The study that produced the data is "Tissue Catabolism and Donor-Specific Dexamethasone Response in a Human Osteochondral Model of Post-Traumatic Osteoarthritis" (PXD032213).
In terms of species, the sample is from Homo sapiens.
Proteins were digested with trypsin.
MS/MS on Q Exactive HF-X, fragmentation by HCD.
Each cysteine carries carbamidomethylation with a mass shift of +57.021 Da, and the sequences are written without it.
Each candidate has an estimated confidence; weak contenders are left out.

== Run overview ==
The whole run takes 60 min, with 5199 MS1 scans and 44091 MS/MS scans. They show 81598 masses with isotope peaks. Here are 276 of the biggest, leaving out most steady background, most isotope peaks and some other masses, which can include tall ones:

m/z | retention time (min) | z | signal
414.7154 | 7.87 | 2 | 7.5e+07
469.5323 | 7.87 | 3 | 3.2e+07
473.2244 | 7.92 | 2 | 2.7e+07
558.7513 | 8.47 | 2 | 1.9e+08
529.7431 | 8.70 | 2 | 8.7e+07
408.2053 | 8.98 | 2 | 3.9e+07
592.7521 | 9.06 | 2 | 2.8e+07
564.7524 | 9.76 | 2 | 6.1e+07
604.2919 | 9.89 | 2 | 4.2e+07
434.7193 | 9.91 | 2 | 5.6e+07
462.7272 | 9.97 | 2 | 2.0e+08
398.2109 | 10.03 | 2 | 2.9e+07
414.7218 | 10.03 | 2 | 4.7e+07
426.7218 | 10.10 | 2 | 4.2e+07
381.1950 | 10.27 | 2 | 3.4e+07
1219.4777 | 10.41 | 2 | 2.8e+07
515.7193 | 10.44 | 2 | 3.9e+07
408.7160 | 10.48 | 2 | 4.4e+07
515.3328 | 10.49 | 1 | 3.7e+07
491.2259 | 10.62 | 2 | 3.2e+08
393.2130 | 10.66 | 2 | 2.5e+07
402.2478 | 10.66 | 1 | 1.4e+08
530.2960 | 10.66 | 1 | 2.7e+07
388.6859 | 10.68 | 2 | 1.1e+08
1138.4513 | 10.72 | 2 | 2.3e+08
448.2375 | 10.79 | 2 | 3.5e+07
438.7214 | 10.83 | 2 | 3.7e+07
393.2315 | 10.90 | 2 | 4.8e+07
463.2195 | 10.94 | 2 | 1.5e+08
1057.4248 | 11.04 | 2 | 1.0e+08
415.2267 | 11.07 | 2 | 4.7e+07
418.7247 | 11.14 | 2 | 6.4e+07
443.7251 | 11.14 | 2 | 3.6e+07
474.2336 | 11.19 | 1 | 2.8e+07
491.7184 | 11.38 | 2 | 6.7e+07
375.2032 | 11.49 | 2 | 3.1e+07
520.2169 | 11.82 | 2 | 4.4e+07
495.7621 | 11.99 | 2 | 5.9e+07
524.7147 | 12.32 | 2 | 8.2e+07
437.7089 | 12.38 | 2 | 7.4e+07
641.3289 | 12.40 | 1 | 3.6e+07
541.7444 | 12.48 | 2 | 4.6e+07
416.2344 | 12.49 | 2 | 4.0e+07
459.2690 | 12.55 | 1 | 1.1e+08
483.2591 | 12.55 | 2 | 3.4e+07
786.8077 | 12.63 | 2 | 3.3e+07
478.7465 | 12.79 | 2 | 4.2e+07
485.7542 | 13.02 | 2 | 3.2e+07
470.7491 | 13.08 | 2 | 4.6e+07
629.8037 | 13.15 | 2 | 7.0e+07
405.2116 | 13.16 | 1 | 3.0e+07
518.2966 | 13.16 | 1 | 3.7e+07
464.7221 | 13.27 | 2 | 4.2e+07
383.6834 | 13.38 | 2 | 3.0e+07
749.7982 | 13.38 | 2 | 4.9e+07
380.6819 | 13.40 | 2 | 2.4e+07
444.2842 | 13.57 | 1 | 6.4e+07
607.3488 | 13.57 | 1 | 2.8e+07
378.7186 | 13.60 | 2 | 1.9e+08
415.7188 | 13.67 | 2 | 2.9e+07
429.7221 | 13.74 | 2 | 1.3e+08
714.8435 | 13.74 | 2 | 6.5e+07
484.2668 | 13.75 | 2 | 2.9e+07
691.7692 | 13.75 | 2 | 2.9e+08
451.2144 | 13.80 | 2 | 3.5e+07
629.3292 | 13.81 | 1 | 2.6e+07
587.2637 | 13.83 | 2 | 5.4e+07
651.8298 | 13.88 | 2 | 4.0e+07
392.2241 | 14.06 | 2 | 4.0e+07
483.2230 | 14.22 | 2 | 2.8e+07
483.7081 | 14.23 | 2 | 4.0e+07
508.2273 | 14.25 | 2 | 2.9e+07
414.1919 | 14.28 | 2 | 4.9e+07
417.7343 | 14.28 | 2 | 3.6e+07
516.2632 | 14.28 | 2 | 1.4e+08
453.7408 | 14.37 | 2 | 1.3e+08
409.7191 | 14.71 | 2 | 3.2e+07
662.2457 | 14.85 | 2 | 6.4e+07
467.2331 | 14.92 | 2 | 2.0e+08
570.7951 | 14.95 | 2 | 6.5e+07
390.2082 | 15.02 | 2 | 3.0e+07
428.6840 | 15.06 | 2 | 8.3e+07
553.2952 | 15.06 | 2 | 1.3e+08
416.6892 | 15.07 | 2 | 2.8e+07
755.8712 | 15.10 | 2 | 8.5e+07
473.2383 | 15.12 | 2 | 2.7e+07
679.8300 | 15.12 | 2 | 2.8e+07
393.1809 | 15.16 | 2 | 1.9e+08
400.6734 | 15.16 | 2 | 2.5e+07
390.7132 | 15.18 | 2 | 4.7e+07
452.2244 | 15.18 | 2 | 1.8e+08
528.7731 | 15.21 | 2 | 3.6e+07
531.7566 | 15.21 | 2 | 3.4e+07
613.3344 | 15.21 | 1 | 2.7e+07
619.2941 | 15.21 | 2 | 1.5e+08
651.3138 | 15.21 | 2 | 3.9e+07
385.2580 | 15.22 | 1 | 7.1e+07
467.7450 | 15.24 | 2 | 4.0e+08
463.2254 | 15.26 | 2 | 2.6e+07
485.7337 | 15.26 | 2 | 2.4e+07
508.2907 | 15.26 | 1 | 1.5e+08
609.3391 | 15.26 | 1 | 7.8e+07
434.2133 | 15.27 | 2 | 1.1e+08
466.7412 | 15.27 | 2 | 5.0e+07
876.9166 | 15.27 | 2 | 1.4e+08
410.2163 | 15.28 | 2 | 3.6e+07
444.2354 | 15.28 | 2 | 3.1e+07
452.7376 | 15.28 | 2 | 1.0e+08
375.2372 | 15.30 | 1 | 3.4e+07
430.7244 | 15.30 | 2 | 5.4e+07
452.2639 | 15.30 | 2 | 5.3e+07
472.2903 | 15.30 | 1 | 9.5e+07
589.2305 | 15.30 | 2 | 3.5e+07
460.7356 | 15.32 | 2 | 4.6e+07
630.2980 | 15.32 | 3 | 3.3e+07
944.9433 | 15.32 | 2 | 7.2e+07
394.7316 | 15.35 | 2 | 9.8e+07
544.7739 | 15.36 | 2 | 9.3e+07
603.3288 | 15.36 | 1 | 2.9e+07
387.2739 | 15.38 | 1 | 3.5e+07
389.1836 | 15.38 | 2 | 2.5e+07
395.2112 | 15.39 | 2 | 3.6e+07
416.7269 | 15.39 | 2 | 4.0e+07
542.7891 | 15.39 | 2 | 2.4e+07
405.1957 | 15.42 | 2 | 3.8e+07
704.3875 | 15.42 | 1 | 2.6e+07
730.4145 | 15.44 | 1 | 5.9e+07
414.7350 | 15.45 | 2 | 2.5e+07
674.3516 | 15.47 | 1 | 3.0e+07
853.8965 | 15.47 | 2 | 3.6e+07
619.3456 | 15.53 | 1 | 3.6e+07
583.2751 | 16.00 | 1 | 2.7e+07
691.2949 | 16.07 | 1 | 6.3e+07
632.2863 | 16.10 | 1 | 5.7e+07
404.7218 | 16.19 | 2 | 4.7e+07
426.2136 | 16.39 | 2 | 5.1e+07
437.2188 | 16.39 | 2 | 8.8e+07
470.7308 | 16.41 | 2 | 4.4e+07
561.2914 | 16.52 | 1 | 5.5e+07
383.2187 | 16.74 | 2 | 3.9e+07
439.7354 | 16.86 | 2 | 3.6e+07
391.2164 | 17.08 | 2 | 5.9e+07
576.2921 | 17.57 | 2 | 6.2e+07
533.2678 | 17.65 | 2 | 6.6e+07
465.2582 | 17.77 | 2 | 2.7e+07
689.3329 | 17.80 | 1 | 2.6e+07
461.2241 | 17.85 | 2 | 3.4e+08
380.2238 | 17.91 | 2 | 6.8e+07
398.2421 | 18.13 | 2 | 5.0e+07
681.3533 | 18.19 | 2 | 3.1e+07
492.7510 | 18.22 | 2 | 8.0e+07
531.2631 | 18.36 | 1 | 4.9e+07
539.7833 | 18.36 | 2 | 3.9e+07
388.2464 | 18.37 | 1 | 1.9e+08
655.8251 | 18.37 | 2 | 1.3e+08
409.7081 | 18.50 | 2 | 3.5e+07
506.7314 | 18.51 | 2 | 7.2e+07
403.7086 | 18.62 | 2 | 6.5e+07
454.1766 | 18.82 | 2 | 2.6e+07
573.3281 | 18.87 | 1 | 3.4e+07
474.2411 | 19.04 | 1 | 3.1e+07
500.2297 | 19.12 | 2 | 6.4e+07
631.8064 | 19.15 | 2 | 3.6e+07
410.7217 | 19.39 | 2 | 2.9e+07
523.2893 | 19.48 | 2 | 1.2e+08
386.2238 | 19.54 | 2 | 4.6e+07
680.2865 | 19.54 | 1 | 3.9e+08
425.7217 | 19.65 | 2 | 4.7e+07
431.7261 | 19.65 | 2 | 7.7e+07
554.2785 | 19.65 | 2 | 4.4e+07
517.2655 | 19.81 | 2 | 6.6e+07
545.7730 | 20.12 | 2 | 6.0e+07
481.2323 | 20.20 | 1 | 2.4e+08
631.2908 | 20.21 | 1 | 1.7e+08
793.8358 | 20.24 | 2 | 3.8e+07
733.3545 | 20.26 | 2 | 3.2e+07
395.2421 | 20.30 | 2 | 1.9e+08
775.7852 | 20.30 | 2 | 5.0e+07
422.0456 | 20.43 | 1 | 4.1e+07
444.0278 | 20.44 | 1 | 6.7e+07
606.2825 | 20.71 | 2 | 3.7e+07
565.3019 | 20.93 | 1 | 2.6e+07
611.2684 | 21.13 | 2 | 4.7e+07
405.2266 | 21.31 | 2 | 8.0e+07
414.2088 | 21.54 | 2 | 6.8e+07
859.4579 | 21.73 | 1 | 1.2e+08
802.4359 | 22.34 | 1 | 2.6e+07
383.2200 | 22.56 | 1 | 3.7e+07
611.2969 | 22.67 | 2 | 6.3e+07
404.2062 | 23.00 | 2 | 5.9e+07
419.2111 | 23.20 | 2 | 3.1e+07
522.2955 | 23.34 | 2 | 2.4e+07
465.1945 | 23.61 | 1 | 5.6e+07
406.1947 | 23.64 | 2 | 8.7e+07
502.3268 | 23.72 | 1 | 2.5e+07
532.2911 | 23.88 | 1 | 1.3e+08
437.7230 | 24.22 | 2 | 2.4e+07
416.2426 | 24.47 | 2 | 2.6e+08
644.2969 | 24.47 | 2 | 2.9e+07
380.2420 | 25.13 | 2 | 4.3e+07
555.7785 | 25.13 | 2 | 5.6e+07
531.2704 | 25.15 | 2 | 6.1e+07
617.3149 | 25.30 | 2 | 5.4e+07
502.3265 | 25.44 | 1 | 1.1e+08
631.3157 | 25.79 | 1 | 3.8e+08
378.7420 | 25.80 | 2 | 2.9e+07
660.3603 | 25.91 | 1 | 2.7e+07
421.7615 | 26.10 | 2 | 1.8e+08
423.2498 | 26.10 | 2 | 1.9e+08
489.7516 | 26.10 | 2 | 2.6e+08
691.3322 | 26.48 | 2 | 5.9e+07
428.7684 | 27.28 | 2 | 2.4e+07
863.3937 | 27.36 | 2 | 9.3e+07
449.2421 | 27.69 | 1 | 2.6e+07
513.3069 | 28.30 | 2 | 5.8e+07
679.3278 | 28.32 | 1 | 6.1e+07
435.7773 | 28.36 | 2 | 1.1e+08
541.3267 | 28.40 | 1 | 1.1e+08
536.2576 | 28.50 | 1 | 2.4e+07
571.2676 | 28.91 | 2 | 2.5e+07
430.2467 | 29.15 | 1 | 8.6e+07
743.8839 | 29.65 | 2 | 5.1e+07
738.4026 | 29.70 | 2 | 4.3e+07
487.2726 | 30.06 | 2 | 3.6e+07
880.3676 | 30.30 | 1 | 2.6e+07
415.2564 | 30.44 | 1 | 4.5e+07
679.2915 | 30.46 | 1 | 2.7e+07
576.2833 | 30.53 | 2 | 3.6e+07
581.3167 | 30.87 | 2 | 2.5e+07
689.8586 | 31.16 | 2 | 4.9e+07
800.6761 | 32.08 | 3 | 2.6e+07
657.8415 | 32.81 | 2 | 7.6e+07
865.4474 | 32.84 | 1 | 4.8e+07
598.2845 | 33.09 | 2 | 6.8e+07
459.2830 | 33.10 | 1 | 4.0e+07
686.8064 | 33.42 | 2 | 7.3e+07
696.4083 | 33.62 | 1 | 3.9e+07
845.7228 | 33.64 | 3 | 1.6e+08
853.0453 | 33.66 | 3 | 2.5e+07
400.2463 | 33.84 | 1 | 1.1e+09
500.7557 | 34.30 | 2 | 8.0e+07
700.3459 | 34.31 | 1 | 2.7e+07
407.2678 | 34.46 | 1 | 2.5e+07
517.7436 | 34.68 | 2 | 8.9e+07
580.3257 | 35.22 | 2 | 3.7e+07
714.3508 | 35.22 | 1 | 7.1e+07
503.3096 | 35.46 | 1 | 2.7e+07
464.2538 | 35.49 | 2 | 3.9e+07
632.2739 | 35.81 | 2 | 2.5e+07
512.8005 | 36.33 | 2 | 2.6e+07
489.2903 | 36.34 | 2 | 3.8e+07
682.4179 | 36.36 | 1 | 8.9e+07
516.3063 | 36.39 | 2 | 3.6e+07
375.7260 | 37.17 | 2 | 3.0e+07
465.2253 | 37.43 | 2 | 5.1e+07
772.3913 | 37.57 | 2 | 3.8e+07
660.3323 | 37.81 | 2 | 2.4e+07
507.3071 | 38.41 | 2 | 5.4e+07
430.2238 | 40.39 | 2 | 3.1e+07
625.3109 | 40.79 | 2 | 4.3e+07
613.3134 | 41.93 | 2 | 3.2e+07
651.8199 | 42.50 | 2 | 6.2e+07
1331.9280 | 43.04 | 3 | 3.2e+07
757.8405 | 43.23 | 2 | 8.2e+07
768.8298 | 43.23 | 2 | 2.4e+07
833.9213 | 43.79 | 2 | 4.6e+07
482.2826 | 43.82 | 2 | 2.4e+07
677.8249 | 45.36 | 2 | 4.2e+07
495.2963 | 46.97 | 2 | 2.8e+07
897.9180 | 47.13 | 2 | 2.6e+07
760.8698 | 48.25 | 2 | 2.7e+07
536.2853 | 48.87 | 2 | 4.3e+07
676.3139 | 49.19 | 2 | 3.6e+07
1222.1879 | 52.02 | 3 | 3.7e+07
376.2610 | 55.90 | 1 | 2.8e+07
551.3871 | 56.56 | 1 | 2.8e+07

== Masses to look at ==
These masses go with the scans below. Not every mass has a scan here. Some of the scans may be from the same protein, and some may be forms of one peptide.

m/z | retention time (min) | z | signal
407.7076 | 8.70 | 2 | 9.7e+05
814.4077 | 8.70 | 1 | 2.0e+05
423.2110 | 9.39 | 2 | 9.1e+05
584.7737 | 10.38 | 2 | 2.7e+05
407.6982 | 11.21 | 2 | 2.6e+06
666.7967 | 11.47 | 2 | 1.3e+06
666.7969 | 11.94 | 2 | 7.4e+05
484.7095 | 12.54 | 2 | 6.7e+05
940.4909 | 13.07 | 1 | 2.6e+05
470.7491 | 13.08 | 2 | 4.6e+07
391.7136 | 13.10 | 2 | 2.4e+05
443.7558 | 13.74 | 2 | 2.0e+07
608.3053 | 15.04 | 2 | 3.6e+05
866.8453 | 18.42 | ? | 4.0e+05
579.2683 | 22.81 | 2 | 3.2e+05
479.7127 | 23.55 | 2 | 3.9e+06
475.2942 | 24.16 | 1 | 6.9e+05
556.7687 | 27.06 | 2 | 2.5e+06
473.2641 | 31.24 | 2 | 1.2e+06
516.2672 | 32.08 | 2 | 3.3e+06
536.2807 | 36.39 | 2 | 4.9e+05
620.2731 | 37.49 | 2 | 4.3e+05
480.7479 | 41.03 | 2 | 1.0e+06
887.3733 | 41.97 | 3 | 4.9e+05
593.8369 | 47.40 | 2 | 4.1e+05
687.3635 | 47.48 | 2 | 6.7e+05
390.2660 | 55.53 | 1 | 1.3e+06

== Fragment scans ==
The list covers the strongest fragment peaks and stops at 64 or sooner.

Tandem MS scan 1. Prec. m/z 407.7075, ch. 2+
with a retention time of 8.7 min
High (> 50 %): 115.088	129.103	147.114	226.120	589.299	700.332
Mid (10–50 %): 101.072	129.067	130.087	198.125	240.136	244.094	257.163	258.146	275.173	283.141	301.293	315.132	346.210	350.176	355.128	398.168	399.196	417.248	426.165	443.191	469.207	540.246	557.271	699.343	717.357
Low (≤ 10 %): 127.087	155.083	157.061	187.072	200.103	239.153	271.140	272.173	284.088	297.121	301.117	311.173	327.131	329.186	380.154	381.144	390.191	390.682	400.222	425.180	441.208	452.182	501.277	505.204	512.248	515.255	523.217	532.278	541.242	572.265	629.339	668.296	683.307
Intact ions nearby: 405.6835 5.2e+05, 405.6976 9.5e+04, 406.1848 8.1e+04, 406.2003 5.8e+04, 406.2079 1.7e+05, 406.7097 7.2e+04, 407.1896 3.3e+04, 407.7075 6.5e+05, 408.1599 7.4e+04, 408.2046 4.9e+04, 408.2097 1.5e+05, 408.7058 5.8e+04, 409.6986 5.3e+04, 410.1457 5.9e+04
Best hit: PQGDAAQK (firm, 99%)
From: Alpha-1-antitrypsin (SERPINA1, P01009)
Annotated peaks: {"101.072": "imm Q", "129.103": "y1-H2O", "130.087": "y1-NH3", "147.114": "y1", "187.072": "int(DA)", "198.125": "a2", "200.103": "int(AQ)", "226.120": "b2", "244.094": "int(GDA)", "257.163": "y2-H2O", "258.146": "y2-NH3", "271.140": "int(AAQ)", "275.173": "y2", "283.141": "b3", "301.117": "int(QGD)", "315.132": "int(GDAA)", "329.186": "y3-NH3", "346.210": "y3", "350.176": "y7-H2O++", "380.154": "b4-H2O", "381.144": "b4-NH3", "398.168": "b4", "399.196": "p-NH3++", "400.222": "y4-NH3", "417.248": "y4", "441.208": "a5", "452.182": "b5-NH3", "469.207": "b5", "512.248": "a6", "515.255": "y5-NH3", "523.217": "b6-NH3", "532.278": "y5", "540.246": "b6", "572.265": "y6-NH3", "589.299": "y6", "668.296": "b7", "699.343": "y7-H2O", "700.332": "y7-NH3", "717.357": "y7"}

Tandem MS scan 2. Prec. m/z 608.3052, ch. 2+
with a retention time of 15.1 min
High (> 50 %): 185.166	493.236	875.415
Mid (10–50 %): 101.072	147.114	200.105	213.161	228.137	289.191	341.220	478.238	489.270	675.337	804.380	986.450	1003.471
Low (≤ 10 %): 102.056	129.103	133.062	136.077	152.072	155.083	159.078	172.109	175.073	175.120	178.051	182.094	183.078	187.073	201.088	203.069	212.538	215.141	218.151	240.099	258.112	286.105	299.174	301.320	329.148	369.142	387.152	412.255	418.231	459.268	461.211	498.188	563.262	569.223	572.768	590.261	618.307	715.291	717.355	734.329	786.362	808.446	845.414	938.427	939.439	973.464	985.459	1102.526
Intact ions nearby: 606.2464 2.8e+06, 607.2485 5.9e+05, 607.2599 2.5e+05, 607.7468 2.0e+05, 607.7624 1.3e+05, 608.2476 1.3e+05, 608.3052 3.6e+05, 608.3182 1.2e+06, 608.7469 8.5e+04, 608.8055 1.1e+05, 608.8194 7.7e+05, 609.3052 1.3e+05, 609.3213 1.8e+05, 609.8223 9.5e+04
Best hit: LEQQEEGINR (good, 85%)
From: PRA1 family protein 3 (ARL6IP5, O75915)
Annotated peaks: {"101.072": "imm Q", "102.056": "imm E", "175.120": "y1", "215.141": "a2", "459.268": "y4", "478.238": "y8-H2O++", "717.355": "y6", "845.414": "y7", "973.464": "y8", "1102.526": "y9"}

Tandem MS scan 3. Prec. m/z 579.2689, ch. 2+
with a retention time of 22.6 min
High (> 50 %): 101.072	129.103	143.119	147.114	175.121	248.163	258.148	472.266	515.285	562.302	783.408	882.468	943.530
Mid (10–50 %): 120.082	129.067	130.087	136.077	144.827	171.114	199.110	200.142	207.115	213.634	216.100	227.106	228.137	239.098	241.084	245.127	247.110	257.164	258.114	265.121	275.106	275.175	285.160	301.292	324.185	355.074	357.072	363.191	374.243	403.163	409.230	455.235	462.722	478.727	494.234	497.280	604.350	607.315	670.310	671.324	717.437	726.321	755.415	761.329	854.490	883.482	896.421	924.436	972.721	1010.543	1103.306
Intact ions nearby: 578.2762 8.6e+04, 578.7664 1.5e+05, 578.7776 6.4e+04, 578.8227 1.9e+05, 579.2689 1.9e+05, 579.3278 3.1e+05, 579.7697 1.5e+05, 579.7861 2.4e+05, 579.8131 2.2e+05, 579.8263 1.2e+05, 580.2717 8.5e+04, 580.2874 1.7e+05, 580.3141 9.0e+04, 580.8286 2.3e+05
Best hit: not identified

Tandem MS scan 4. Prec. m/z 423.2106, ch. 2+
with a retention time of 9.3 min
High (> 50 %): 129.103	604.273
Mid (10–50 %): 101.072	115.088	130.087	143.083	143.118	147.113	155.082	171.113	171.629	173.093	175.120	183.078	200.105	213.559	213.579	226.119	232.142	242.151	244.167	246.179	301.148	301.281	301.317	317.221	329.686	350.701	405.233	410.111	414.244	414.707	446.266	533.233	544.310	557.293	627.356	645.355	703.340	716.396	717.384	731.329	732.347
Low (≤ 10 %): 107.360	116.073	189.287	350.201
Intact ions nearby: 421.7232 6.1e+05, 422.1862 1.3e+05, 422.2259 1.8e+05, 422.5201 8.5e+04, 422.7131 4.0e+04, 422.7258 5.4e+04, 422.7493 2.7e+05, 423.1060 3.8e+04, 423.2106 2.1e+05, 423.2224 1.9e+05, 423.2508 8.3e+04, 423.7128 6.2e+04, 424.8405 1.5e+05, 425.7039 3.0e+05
Best hit: AAVAGEDGR (fair, 70%)
From: Heterogeneous nuclear ribonucleoproteins C1/C2 (HNRNPC, P07910) (or a close relative), if the peptide is right
Annotated peaks: {"115.088": "a2", "143.083": "b2", "175.120": "y1", "232.142": "y2", "242.151": "b3", "533.233": "y5", "604.273": "y6", "703.340": "y7"}

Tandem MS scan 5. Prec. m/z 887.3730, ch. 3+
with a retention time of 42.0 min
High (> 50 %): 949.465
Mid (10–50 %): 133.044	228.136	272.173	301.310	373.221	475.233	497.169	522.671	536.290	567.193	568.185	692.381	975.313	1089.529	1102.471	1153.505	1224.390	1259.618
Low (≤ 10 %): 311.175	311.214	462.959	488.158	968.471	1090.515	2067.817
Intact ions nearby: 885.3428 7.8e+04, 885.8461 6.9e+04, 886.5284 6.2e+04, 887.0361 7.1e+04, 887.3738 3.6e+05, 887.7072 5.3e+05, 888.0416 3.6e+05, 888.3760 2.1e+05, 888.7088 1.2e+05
Best hit: EPGCGCCATCALGLGM[Oxidation]PCGVYTPR (good, 90%)
From: Insulin-like growth factor-binding protein 4 (IGFBP4, P22692)
Annotated peaks: {"133.044": "imm C(cam)", "228.136": "int(GLG)", "272.173": "y2", "373.221": "y3", "475.233": "y8++", "536.290": "y4", "692.381": "y6", "949.465": "y8", "975.313": "b9-H2O", "1153.505": "y10", "1224.390": "b11", "1259.618": "y12-CH4SO"}

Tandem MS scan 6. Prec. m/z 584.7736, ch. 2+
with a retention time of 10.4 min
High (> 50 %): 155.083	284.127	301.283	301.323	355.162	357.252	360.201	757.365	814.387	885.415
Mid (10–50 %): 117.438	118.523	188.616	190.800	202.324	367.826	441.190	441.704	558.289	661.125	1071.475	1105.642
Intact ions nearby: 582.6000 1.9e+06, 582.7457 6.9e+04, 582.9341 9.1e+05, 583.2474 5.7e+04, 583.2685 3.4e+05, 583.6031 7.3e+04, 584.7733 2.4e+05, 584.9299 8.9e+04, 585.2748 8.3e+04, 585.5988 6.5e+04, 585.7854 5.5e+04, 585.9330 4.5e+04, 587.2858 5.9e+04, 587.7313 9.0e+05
Best hit: PGEAGPQGDQGR (firm, 99%)
From: Collagen alpha-1(VI) chain (COL6A1, P12109)
Annotated peaks: {"155.083": "b2", "284.127": "b3", "355.162": "b4", "360.201": "y3", "757.365": "y7", "814.387": "y8", "885.415": "y9", "1071.475": "y11"}

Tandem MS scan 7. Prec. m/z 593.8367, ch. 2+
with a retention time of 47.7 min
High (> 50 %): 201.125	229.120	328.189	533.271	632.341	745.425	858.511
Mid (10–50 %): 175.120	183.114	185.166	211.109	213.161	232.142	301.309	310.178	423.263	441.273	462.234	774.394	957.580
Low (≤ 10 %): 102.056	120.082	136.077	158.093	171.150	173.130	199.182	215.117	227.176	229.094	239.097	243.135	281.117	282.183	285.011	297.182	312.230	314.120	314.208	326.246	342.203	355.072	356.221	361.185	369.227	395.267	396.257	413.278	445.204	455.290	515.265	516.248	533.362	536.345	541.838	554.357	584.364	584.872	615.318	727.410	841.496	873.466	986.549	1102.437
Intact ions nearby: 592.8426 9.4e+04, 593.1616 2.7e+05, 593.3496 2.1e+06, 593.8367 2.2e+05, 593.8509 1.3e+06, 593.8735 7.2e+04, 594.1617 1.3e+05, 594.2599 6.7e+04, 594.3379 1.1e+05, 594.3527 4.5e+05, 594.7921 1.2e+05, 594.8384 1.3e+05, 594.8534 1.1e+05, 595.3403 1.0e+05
Best hit: TVLVGARQ[Deamidated]Q[Deamidated]GR (good, 95%)
From: BTB/POZ domain-containing protein 17 (BTBD17, A6NE02)
Annotated peaks: {"158.093": "y1-NH3", "173.130": "a2", "175.120": "y1", "183.114": "b2-H2O", "201.125": "b2", "215.117": "y2-NH3", "232.142": "y2", "314.208": "b3", "361.185": "y3", "395.267": "b4-H2O", "413.278": "b4", "774.394": "y7", "873.466": "y8", "986.549": "y9"}

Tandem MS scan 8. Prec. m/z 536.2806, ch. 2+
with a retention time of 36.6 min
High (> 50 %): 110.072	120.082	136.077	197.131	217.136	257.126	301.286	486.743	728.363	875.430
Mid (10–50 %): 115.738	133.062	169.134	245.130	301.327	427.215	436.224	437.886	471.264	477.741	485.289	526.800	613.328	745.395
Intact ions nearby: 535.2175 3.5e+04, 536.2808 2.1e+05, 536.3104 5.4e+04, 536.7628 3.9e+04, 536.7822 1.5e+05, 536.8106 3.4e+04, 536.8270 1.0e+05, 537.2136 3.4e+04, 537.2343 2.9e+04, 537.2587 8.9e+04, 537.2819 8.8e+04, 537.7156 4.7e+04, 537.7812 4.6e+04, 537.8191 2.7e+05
Best hit: VPFDAATLHT (firm, 99%)
From: Gelsolin (GSN, P06396)
Annotated peaks: {"110.072": "imm H", "120.082": "imm F", "169.134": "a2", "197.131": "b2", "217.136": "int(PF-CO)", "245.130": "int(PF)", "257.126": "y2", "471.264": "y4", "477.741": "y9-H2O++", "486.743": "y9++", "613.328": "y6", "728.363": "y7", "875.430": "y8"}

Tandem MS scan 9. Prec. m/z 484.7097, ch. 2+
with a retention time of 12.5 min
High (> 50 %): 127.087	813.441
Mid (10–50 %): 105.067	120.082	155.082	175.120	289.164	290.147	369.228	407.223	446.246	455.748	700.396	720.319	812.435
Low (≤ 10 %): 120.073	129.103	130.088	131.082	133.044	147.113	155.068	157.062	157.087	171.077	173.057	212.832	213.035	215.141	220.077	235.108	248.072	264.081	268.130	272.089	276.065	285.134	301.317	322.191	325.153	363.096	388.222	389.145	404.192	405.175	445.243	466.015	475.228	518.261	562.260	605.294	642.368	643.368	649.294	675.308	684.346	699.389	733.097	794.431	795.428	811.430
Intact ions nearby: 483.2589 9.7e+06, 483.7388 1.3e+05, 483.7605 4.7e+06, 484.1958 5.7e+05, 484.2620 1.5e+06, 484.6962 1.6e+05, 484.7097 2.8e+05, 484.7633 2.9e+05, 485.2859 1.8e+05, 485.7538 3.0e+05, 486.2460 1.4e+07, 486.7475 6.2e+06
Best hit: GDFSSAN[Deamidated]NR (tentative, 50%) or GDFSSANN[Deamidated]R (tentative, 40%)
Same sequence; the site is what is uncertain.
From: Fibrinogen alpha chain (FGA, P02671)
Annotated peaks for the first candidate: {"120.082": "imm F", "173.057": "b2", "175.120": "y1", "289.164": "y2", "325.153": "y6++", "389.145": "b4-H2O", "404.192": "y3", "475.228": "y4", "562.260": "y5", "649.294": "y6"}

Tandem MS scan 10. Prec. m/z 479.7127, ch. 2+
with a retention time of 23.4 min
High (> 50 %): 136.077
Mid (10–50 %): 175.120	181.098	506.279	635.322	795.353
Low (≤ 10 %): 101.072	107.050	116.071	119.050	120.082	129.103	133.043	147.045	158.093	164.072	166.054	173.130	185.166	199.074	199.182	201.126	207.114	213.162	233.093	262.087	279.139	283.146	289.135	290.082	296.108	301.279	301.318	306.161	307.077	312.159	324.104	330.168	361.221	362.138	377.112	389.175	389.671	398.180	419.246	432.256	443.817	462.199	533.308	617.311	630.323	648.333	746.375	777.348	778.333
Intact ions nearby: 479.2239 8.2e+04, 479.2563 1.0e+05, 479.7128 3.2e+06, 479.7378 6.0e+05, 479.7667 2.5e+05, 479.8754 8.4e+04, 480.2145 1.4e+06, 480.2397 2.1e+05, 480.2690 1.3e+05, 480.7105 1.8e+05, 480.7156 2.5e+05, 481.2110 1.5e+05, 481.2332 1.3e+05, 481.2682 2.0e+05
Best hit: YCESIMR (firm, 99%)
From: Angiogenin (ANG, P03950)
Annotated peaks: {"133.043": "imm C(cam)", "136.077": "imm Y", "158.093": "y1-NH3", "173.130": "int(SI-CO)", "175.120": "y1", "201.126": "int(SI)", "262.087": "int(CE-CO)", "289.135": "y2-NH3", "290.082": "int(CE)", "296.108": "a2", "306.161": "y2", "312.159": "int(ESI-H2O)", "324.104": "b2", "330.168": "int(ESI)", "377.112": "int(CES)", "389.175": "y6-H2O++", "389.671": "y6-NH3++", "398.180": "y6++", "419.246": "y3", "506.279": "y4", "617.311": "y5-H2O", "635.322": "y5", "777.348": "y6-H2O", "778.333": "y6-NH3", "795.353": "y6"}

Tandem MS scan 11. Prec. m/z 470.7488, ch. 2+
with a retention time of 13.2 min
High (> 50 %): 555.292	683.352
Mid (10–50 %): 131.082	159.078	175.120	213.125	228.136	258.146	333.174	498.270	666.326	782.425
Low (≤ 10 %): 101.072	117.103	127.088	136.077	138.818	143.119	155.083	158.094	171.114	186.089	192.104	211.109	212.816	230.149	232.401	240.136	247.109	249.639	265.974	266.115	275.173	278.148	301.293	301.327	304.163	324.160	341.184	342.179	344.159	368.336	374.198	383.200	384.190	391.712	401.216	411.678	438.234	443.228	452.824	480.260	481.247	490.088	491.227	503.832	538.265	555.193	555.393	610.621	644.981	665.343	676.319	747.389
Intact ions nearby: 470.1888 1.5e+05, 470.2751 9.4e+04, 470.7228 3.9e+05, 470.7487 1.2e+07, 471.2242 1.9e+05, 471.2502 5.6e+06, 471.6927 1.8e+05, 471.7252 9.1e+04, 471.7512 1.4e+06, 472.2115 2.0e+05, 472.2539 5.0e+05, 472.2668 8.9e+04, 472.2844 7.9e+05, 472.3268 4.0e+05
Best hit: SAVQGPPER (firm, 99%)
From: Immunoglobulin heavy constant alpha 1 (IGHA1, P01876) (or a close relative)
Annotated peaks: {"101.072": "imm Q", "127.088": "int(GP-CO)", "131.082": "a2", "143.119": "int(AV-CO)", "155.083": "int(GP)", "158.094": "y1-NH3", "159.078": "b2", "171.114": "int(AV)", "175.120": "y1", "186.089": "int(QG)", "228.136": "int(VQ)", "230.149": "a3", "240.136": "b3-H2O", "249.639": "y4++", "258.146": "b3", "278.148": "y5++", "304.163": "y2", "324.160": "int(PPE)", "333.174": "y6-H2O++", "342.179": "y6++", "384.190": "y3-NH3", "391.712": "y7++", "401.216": "y3", "443.228": "b5", "480.260": "y4-H2O", "481.247": "y4-NH3", "498.270": "y4", "538.265": "y5-NH3", "555.292": "y5", "665.343": "y6-H2O", "666.326": "y6-NH3", "683.352": "y6", "782.425": "y7"}

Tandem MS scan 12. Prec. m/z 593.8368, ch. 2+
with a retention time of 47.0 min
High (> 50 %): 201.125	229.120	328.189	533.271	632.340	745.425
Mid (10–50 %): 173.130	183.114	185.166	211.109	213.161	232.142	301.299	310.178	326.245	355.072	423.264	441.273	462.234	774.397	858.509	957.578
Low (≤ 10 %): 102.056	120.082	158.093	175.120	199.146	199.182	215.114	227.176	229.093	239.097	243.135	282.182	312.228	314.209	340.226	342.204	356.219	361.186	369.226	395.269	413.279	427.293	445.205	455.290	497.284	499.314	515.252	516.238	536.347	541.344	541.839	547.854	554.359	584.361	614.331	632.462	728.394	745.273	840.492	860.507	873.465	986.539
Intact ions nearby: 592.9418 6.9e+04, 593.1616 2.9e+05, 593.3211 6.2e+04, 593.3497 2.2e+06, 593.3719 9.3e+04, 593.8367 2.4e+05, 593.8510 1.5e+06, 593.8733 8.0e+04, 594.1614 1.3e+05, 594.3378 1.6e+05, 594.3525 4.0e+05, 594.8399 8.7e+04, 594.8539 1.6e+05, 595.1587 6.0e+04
Same precursor as scan 7. The peaks in common include scan 7's b3, b4, y1, y2, y3, y7, y8 and y9.
Best hit: TVLVGARQ[Deamidated]Q[Deamidated]GR (fair, 75%) or TVLVGAR[Deamidated]QQ[Deamidated]GR (speculative, 25%)
Same sequence; the site is what is uncertain.
From: BTB/POZ domain-containing protein 17 (BTBD17, A6NE02)
Annotated peaks for the first candidate: {"158.093": "y1-NH3", "173.130": "a2", "175.120": "y1", "183.114": "b2-H2O", "201.125": "b2", "215.114": "y2-NH3", "232.142": "y2", "312.228": "int(VLV)", "314.209": "b3", "361.186": "y3", "395.269": "b4-H2O", "413.279": "b4", "774.397": "y7", "873.465": "y8", "986.539": "y9"}

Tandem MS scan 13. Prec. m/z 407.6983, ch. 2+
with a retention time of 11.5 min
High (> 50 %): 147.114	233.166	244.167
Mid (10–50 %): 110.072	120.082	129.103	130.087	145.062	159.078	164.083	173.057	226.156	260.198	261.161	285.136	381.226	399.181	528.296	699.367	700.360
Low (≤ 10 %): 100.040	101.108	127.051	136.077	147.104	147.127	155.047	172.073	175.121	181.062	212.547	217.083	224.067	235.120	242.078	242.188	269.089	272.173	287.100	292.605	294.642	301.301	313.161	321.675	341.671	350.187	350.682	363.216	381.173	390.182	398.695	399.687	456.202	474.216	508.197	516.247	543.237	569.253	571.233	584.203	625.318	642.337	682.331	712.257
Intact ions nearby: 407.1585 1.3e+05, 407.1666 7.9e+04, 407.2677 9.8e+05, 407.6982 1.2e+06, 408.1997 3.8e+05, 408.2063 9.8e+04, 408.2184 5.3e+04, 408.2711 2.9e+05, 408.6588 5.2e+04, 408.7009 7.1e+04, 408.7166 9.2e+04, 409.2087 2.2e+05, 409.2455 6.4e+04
Best hit: N[Deamidated]GNFHPK (firm, 99%)
From: Insulin-like growth factor-binding protein 4 (IGFBP4, P22692)
Annotated peaks: {"101.108": "imm K", "110.072": "imm H", "120.082": "imm F", "129.103": "y1-H2O", "130.087": "y1-NH3", "145.062": "a2", "147.114": "y1", "155.047": "b2-H2O", "172.073": "int(GN)", "173.057": "b2", "226.156": "y2-H2O", "235.120": "int(HP)", "244.167": "y2", "269.089": "b3-H2O", "285.136": "int(FH)", "287.100": "b3", "313.161": "y5-NH3++", "321.675": "y5++", "341.671": "y6-NH3++", "350.187": "y6++", "363.216": "y3-H2O", "381.226": "y3", "398.695": "p-H2O++", "399.181": "p-NH3++", "456.202": "int(GNFH)", "528.296": "y4", "543.237": "a5", "571.233": "b5", "625.318": "y5-NH3", "642.337": "y5", "682.331": "y6-NH3", "699.367": "y6"}

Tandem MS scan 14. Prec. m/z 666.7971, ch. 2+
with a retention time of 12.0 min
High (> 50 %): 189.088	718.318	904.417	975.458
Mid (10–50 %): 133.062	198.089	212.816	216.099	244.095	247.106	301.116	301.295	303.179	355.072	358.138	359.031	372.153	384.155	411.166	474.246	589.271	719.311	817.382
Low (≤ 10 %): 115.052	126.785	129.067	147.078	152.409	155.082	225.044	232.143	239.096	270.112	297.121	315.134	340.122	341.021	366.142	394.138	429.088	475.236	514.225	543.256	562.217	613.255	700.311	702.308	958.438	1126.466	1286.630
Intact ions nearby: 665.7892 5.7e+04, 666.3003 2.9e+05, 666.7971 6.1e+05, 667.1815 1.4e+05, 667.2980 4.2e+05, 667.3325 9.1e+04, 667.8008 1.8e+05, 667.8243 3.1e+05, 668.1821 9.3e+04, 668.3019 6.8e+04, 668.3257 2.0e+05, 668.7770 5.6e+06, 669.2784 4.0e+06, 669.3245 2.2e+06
Best hit: GGN[Deamidated]QASVEN[Deamidated]GNAGR (good, 85%) or GGNQ[Deamidated]ASVEN[Deamidated]GNAGR (speculative, 10%)
Same sequence; the site is what is uncertain.
From: Extracellular superoxide dismutase [Cu-Zn] (SOD3, P08294)
Annotated peaks for the first candidate: {"115.052": "b2", "129.067": "int(AG)", "216.099": "int(N[Deamidated]Q-CO)", "232.143": "y2", "244.095": "int(N[Deamidated]Q)", "301.116": "int(GN[Deamidated]Q)", "303.179": "y3", "315.134": "int(N[Deamidated]QA)", "340.122": "b4-H2O", "358.138": "b4", "372.153": "int(GN[Deamidated]QA)", "411.166": "b5-H2O", "474.246": "y5", "543.256": "y11-H2O++", "589.271": "y6", "700.311": "y7-H2O", "718.318": "y7", "817.382": "y8", "904.417": "y9", "958.438": "y10-NH3", "975.458": "y10"}

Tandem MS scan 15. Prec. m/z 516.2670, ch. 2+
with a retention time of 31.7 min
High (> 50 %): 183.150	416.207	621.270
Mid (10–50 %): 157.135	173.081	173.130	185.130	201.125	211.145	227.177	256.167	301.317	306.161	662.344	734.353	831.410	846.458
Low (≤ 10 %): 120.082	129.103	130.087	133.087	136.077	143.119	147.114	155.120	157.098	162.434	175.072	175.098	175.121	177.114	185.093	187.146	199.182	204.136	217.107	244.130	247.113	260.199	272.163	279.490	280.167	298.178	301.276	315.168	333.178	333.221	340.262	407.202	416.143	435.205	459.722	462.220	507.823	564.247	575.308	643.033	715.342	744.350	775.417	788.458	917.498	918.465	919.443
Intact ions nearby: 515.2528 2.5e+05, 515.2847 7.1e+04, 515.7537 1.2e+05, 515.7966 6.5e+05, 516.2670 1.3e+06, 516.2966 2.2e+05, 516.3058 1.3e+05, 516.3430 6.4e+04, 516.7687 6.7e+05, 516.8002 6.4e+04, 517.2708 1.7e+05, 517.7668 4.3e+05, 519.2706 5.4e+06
Best hit: LSPLGEEMR (firm, 99%)
From: Apolipoprotein A-I (APOA1, P02647)
Annotated peaks: {"157.098": "int(SP-CO)", "173.130": "a2", "175.121": "y1", "183.150": "int(PL-CO)", "185.093": "int(SP)", "201.125": "b2", "211.145": "int(PL)", "280.167": "b3-H2O", "298.178": "b3", "306.161": "y2", "407.202": "y7-H2O++", "416.207": "y7++", "435.205": "y3", "459.722": "y8++", "564.247": "y4", "621.270": "y5", "734.353": "y6", "831.410": "y7"}
Probably mixed in: LAALSIEEGK/2 at m/z 515.80, with y1 147.114, b2 185.130, y2 204.136, b3 256.167, y3 333.178, y4 462.220, y5 575.308, y8 846.458, y9 917.498

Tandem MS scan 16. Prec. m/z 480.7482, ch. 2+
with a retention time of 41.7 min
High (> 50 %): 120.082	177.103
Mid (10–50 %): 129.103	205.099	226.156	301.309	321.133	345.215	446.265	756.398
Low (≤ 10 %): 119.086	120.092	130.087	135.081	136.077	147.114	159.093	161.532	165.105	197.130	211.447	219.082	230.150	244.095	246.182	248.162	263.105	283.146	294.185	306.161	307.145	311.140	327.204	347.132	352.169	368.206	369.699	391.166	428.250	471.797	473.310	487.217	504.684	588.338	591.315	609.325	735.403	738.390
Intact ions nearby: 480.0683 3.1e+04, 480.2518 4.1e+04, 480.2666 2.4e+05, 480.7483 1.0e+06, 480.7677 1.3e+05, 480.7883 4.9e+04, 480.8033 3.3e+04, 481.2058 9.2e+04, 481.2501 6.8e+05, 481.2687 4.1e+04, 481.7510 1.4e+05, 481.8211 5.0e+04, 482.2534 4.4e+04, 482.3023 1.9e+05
Best hit: GFFYTPKT (firm, 99%)
From: Insulin (INS, P01308) (or a close relative)
Annotated peaks: {"120.082": "imm F", "136.077": "imm Y", "177.103": "a2", "205.099": "b2", "226.156": "int(PK)", "230.150": "y2-H2O", "248.162": "y2", "283.146": "int(FY-CO)", "311.140": "int(FY)", "327.204": "y3-H2O", "345.215": "y3", "352.169": "b3", "369.699": "y6-H2O++", "428.250": "y4-H2O", "446.265": "y4", "591.315": "y5-H2O", "609.325": "y5", "738.390": "y6-H2O", "756.398": "y6"}

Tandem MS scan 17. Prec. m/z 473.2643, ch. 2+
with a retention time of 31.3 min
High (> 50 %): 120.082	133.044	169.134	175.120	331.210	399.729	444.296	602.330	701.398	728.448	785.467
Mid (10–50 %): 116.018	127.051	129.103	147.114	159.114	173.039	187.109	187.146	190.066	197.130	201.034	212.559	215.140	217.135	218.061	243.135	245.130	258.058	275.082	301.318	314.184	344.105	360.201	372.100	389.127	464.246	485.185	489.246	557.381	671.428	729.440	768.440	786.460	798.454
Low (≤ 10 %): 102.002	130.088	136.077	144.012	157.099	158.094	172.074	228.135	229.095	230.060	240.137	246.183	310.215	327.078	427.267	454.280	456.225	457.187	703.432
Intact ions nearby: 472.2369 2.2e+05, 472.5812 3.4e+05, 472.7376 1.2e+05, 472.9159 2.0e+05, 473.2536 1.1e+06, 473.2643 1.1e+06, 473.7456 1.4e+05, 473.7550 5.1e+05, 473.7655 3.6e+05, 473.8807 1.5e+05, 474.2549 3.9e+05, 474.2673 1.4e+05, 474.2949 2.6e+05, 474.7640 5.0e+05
Best hit: FPVLEGQR (firm, 99%)
From: Sulfhydryl oxidase 1 (QSOX1, O00391)
Annotated peaks: {"120.082": "imm F", "158.094": "y1-NH3", "175.120": "y1", "217.135": "a2", "245.130": "b2", "310.215": "int(PVL)", "360.201": "y3", "399.729": "y7++", "489.246": "y4", "602.330": "y5", "701.398": "y6", "798.454": "y7"}

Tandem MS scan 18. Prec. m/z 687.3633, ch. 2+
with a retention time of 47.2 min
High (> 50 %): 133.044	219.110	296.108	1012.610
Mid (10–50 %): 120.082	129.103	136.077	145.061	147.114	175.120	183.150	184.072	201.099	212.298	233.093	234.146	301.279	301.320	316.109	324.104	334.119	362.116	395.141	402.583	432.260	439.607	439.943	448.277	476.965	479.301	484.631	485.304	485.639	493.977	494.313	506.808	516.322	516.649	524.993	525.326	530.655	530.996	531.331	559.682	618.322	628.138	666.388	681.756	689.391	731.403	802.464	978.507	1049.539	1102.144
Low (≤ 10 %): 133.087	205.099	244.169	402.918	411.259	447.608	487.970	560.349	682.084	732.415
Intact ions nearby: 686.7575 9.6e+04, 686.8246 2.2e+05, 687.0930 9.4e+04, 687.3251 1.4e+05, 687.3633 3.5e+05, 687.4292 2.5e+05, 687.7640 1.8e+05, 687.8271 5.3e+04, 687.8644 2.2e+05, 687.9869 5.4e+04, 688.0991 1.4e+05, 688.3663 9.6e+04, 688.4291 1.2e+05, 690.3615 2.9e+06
Best hit: GSGCPLLENVISK (firm, 99%)
From: Mammaglobin-A (SCGB2A2, Q13296)
Annotated peaks: {"129.103": "y1-H2O", "133.044": "imm C(cam)", "145.061": "b2", "147.114": "y1", "184.072": "b3-H2O", "234.146": "y2", "334.119": "a4", "362.116": "b4", "506.808": "y9++", "560.349": "y5", "689.391": "y6", "802.464": "y7", "1012.610": "y9"}

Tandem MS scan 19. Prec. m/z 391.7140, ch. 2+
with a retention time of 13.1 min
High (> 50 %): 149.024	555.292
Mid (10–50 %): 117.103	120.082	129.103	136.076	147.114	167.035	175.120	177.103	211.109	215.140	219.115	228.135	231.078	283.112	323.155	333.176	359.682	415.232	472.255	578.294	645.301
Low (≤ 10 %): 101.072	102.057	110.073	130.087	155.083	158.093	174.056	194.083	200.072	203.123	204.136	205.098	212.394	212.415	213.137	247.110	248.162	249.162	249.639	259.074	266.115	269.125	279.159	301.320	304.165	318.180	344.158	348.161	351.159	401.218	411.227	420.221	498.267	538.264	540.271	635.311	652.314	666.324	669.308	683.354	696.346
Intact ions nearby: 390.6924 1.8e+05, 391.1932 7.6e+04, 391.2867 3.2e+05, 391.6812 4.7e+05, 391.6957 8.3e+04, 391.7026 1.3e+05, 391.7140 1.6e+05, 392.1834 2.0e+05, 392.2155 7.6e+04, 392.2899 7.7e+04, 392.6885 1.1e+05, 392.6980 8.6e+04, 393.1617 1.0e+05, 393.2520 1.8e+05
Compared with scan 11, the neutral mass is about 158.07 Da lighter. The two peak together, so the shorter may have broken off the longer in the ion source. Shared peaks include scan 11's y1, y2, y3, y4, y4++, y5 and y6.
Best hit: VQGPPER (firm, 99%)
From: Immunoglobulin heavy constant alpha 1 (IGHA1, P01876) (or a close relative)
Annotated peaks: {"101.072": "imm Q", "102.057": "imm E", "158.093": "y1-NH3", "175.120": "y1", "211.109": "b2-NH3", "228.135": "b2", "249.639": "y4++", "304.165": "y2", "333.176": "y6-H2O++", "401.218": "y3", "498.267": "y4", "538.264": "y5-NH3", "555.292": "y5", "666.324": "y6-NH3", "683.354": "y6"}

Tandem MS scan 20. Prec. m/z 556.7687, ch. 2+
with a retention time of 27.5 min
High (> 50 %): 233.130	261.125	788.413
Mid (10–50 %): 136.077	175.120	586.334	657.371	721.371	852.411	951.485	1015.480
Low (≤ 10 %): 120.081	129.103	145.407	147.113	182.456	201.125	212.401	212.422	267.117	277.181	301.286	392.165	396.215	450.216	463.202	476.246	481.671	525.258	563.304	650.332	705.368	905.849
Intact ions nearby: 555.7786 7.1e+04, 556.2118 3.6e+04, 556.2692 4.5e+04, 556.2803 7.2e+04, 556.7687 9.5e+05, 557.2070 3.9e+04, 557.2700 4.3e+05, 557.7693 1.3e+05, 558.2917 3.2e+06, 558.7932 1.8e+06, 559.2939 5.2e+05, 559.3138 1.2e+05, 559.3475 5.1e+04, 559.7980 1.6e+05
Best hit: PYMASLQM[Oxidation]R (firm, 99%)
From: Myeloblastin (PRTN3, P24158)
Annotated peaks: {"136.077": "imm Y", "175.120": "y1", "201.125": "int(SL)", "233.130": "a2", "261.125": "b2", "392.165": "b3", "450.216": "y3", "463.202": "b4", "563.304": "y4", "586.334": "y5-CH4SO", "650.332": "y5", "657.371": "y6-CH4SO", "721.371": "y6", "788.413": "y7-CH4SO", "852.411": "y7", "1015.480": "y8"}

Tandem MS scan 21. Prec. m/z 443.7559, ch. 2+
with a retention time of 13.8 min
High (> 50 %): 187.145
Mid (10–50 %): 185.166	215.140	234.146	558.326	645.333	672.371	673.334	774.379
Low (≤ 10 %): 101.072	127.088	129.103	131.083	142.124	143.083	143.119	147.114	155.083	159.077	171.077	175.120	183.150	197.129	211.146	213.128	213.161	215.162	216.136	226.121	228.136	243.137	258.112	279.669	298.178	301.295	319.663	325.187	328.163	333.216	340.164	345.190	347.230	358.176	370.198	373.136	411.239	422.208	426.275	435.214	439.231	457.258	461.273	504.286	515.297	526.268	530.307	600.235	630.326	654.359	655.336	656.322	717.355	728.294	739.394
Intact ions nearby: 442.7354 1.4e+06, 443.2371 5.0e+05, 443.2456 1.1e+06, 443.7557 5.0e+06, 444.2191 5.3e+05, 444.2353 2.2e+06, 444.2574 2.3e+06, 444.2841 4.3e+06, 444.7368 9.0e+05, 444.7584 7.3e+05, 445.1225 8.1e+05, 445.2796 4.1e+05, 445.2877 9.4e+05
Best hit: TINPQVSK (firm, 99%)
From: Mammaglobin-A (SCGB2A2, Q13296)
Annotated peaks: {"101.072": "imm Q", "129.103": "y1-H2O", "147.114": "y1", "187.145": "a2", "197.129": "b2-H2O", "215.140": "b2", "216.136": "y2-H2O", "226.121": "int(PQ)", "228.136": "int(IN)", "234.146": "y2", "279.669": "y5++", "325.187": "int(INP)", "333.216": "y3", "340.164": "int(NPQ)", "439.231": "int(NPQV)", "461.273": "y4", "558.326": "y5", "654.359": "y6-H2O", "672.371": "y6"}

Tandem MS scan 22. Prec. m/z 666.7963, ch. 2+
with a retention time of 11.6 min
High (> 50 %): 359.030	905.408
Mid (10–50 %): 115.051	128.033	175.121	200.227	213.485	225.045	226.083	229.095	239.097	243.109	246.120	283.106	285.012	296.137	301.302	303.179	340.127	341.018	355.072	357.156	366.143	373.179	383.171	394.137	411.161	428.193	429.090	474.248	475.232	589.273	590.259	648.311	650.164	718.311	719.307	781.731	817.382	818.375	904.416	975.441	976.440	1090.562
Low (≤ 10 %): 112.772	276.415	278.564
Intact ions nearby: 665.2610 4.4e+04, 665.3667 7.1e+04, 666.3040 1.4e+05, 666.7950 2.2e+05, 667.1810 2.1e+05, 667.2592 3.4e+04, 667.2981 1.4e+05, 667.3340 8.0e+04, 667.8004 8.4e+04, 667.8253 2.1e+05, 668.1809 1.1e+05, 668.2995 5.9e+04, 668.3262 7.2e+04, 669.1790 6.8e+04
Best hit: GGNQASVEN[Deamidated]GN[Deamidated]AGR (firm, 98%)
From: Extracellular superoxide dismutase [Cu-Zn] (SOD3, P08294)
Annotated peaks: {"115.051": "b2", "175.121": "y1", "229.095": "b3", "303.179": "y3", "340.127": "b4-NH3", "357.156": "b4", "411.161": "b5-NH3", "428.193": "b5", "475.232": "y5", "590.259": "y6", "719.307": "y7", "818.375": "y8", "905.408": "y9", "976.440": "y10"}

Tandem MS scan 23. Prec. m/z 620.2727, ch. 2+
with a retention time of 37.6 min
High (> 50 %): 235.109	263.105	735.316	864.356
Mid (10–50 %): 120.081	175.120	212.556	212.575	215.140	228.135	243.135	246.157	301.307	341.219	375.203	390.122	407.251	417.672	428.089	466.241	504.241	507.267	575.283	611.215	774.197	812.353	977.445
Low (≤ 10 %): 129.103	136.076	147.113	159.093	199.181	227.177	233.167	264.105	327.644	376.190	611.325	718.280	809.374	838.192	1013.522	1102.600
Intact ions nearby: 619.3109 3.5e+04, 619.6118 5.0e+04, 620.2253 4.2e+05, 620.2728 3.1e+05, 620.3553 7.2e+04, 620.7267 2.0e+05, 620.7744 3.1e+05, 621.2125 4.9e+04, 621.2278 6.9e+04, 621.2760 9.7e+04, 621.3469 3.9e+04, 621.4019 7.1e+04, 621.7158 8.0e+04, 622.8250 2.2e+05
Best hit: DFLECAEEAR (firm, 99%)
From: Plasminogen activator inhibitor 2 (SERPINB2, P05120)
Annotated peaks: {"120.081": "imm F", "175.120": "y1", "215.140": "int(LE-CO)", "235.109": "a2", "243.135": "int(LE)", "246.157": "y2", "263.105": "b2", "375.203": "y3", "376.190": "b3", "504.241": "y4", "575.283": "y5", "735.316": "y6", "864.356": "y7", "977.445": "y8"}

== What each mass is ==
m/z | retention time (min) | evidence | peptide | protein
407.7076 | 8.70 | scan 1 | PQGDAAQK | SERPINA1
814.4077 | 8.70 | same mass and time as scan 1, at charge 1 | PQGDAAQK | SERPINA1
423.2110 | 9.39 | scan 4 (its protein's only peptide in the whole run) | AAVAGEDGR (uncertain) | HNRNPC (or a close relative), if the peptide is right (rests on one peptide)
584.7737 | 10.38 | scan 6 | PGEAGPQGDQGR | COL6A1
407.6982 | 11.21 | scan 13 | N[Deamidated]GNFHPK | IGFBP4
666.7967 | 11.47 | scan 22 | GGNQASVEN[Deamidated]GN[Deamidated]AGR | SOD3
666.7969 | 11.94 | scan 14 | GGN[Deamidated]QASVEN[Deamidated]GNAGR (site uncertain) | SOD3
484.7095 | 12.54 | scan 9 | GDFSSAN[Deamidated]NR (site uncertain) | FGA
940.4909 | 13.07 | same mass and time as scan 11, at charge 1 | SAVQGPPER | IGHA1 (or a close relative)
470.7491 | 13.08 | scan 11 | SAVQGPPER | IGHA1 (or a close relative)
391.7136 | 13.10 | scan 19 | VQGPPER | IGHA1 (or a close relative)
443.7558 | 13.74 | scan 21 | TINPQVSK | SCGB2A2
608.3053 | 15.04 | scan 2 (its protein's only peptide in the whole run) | LEQQEEGINR | ARL6IP5 (rests on one peptide)
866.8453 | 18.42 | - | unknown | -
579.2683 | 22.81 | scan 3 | unknown | -
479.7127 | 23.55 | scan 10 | YCESIMR | ANG
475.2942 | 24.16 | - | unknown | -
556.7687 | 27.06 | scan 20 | PYMASLQM[Oxidation]R | PRTN3
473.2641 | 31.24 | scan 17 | FPVLEGQR | QSOX1
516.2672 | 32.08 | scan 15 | LSPLGEEMR | APOA1
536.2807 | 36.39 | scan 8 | VPFDAATLHT | GSN
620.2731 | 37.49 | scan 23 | DFLECAEEAR | SERPINB2
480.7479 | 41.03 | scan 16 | GFFYTPKT | INS (or a close relative)
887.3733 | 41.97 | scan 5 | EPGCGCCATCALGLGM[Oxidation]PCGVYTPR | IGFBP4
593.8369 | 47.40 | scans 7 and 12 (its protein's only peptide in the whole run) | TVLVGARQ[Deamidated]Q[Deamidated]GR | BTBD17 (rests on one peptide)
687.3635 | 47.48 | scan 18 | GSGCPLLENVISK | SCGB2A2
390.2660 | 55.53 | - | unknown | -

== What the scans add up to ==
- Scans 5 and 13: 2 peptides of Insulin-like growth factor-binding protein 4 (IGFBP4, P22692). These scans cover residues 50-73 and 207-213 of its 258 residues.
- Scans 11 and 19: 2 peptides of Immunoglobulin heavy constant alpha 1 (IGHA1, P01876). These scans cover residues 169-177 of its 398 residues. Each could also come from a close relative.
- Scans 18 and 21: 2 peptides of Mammaglobin-A (SCGB2A2, Q13296). These scans cover residues 19-39 of its 93 residues.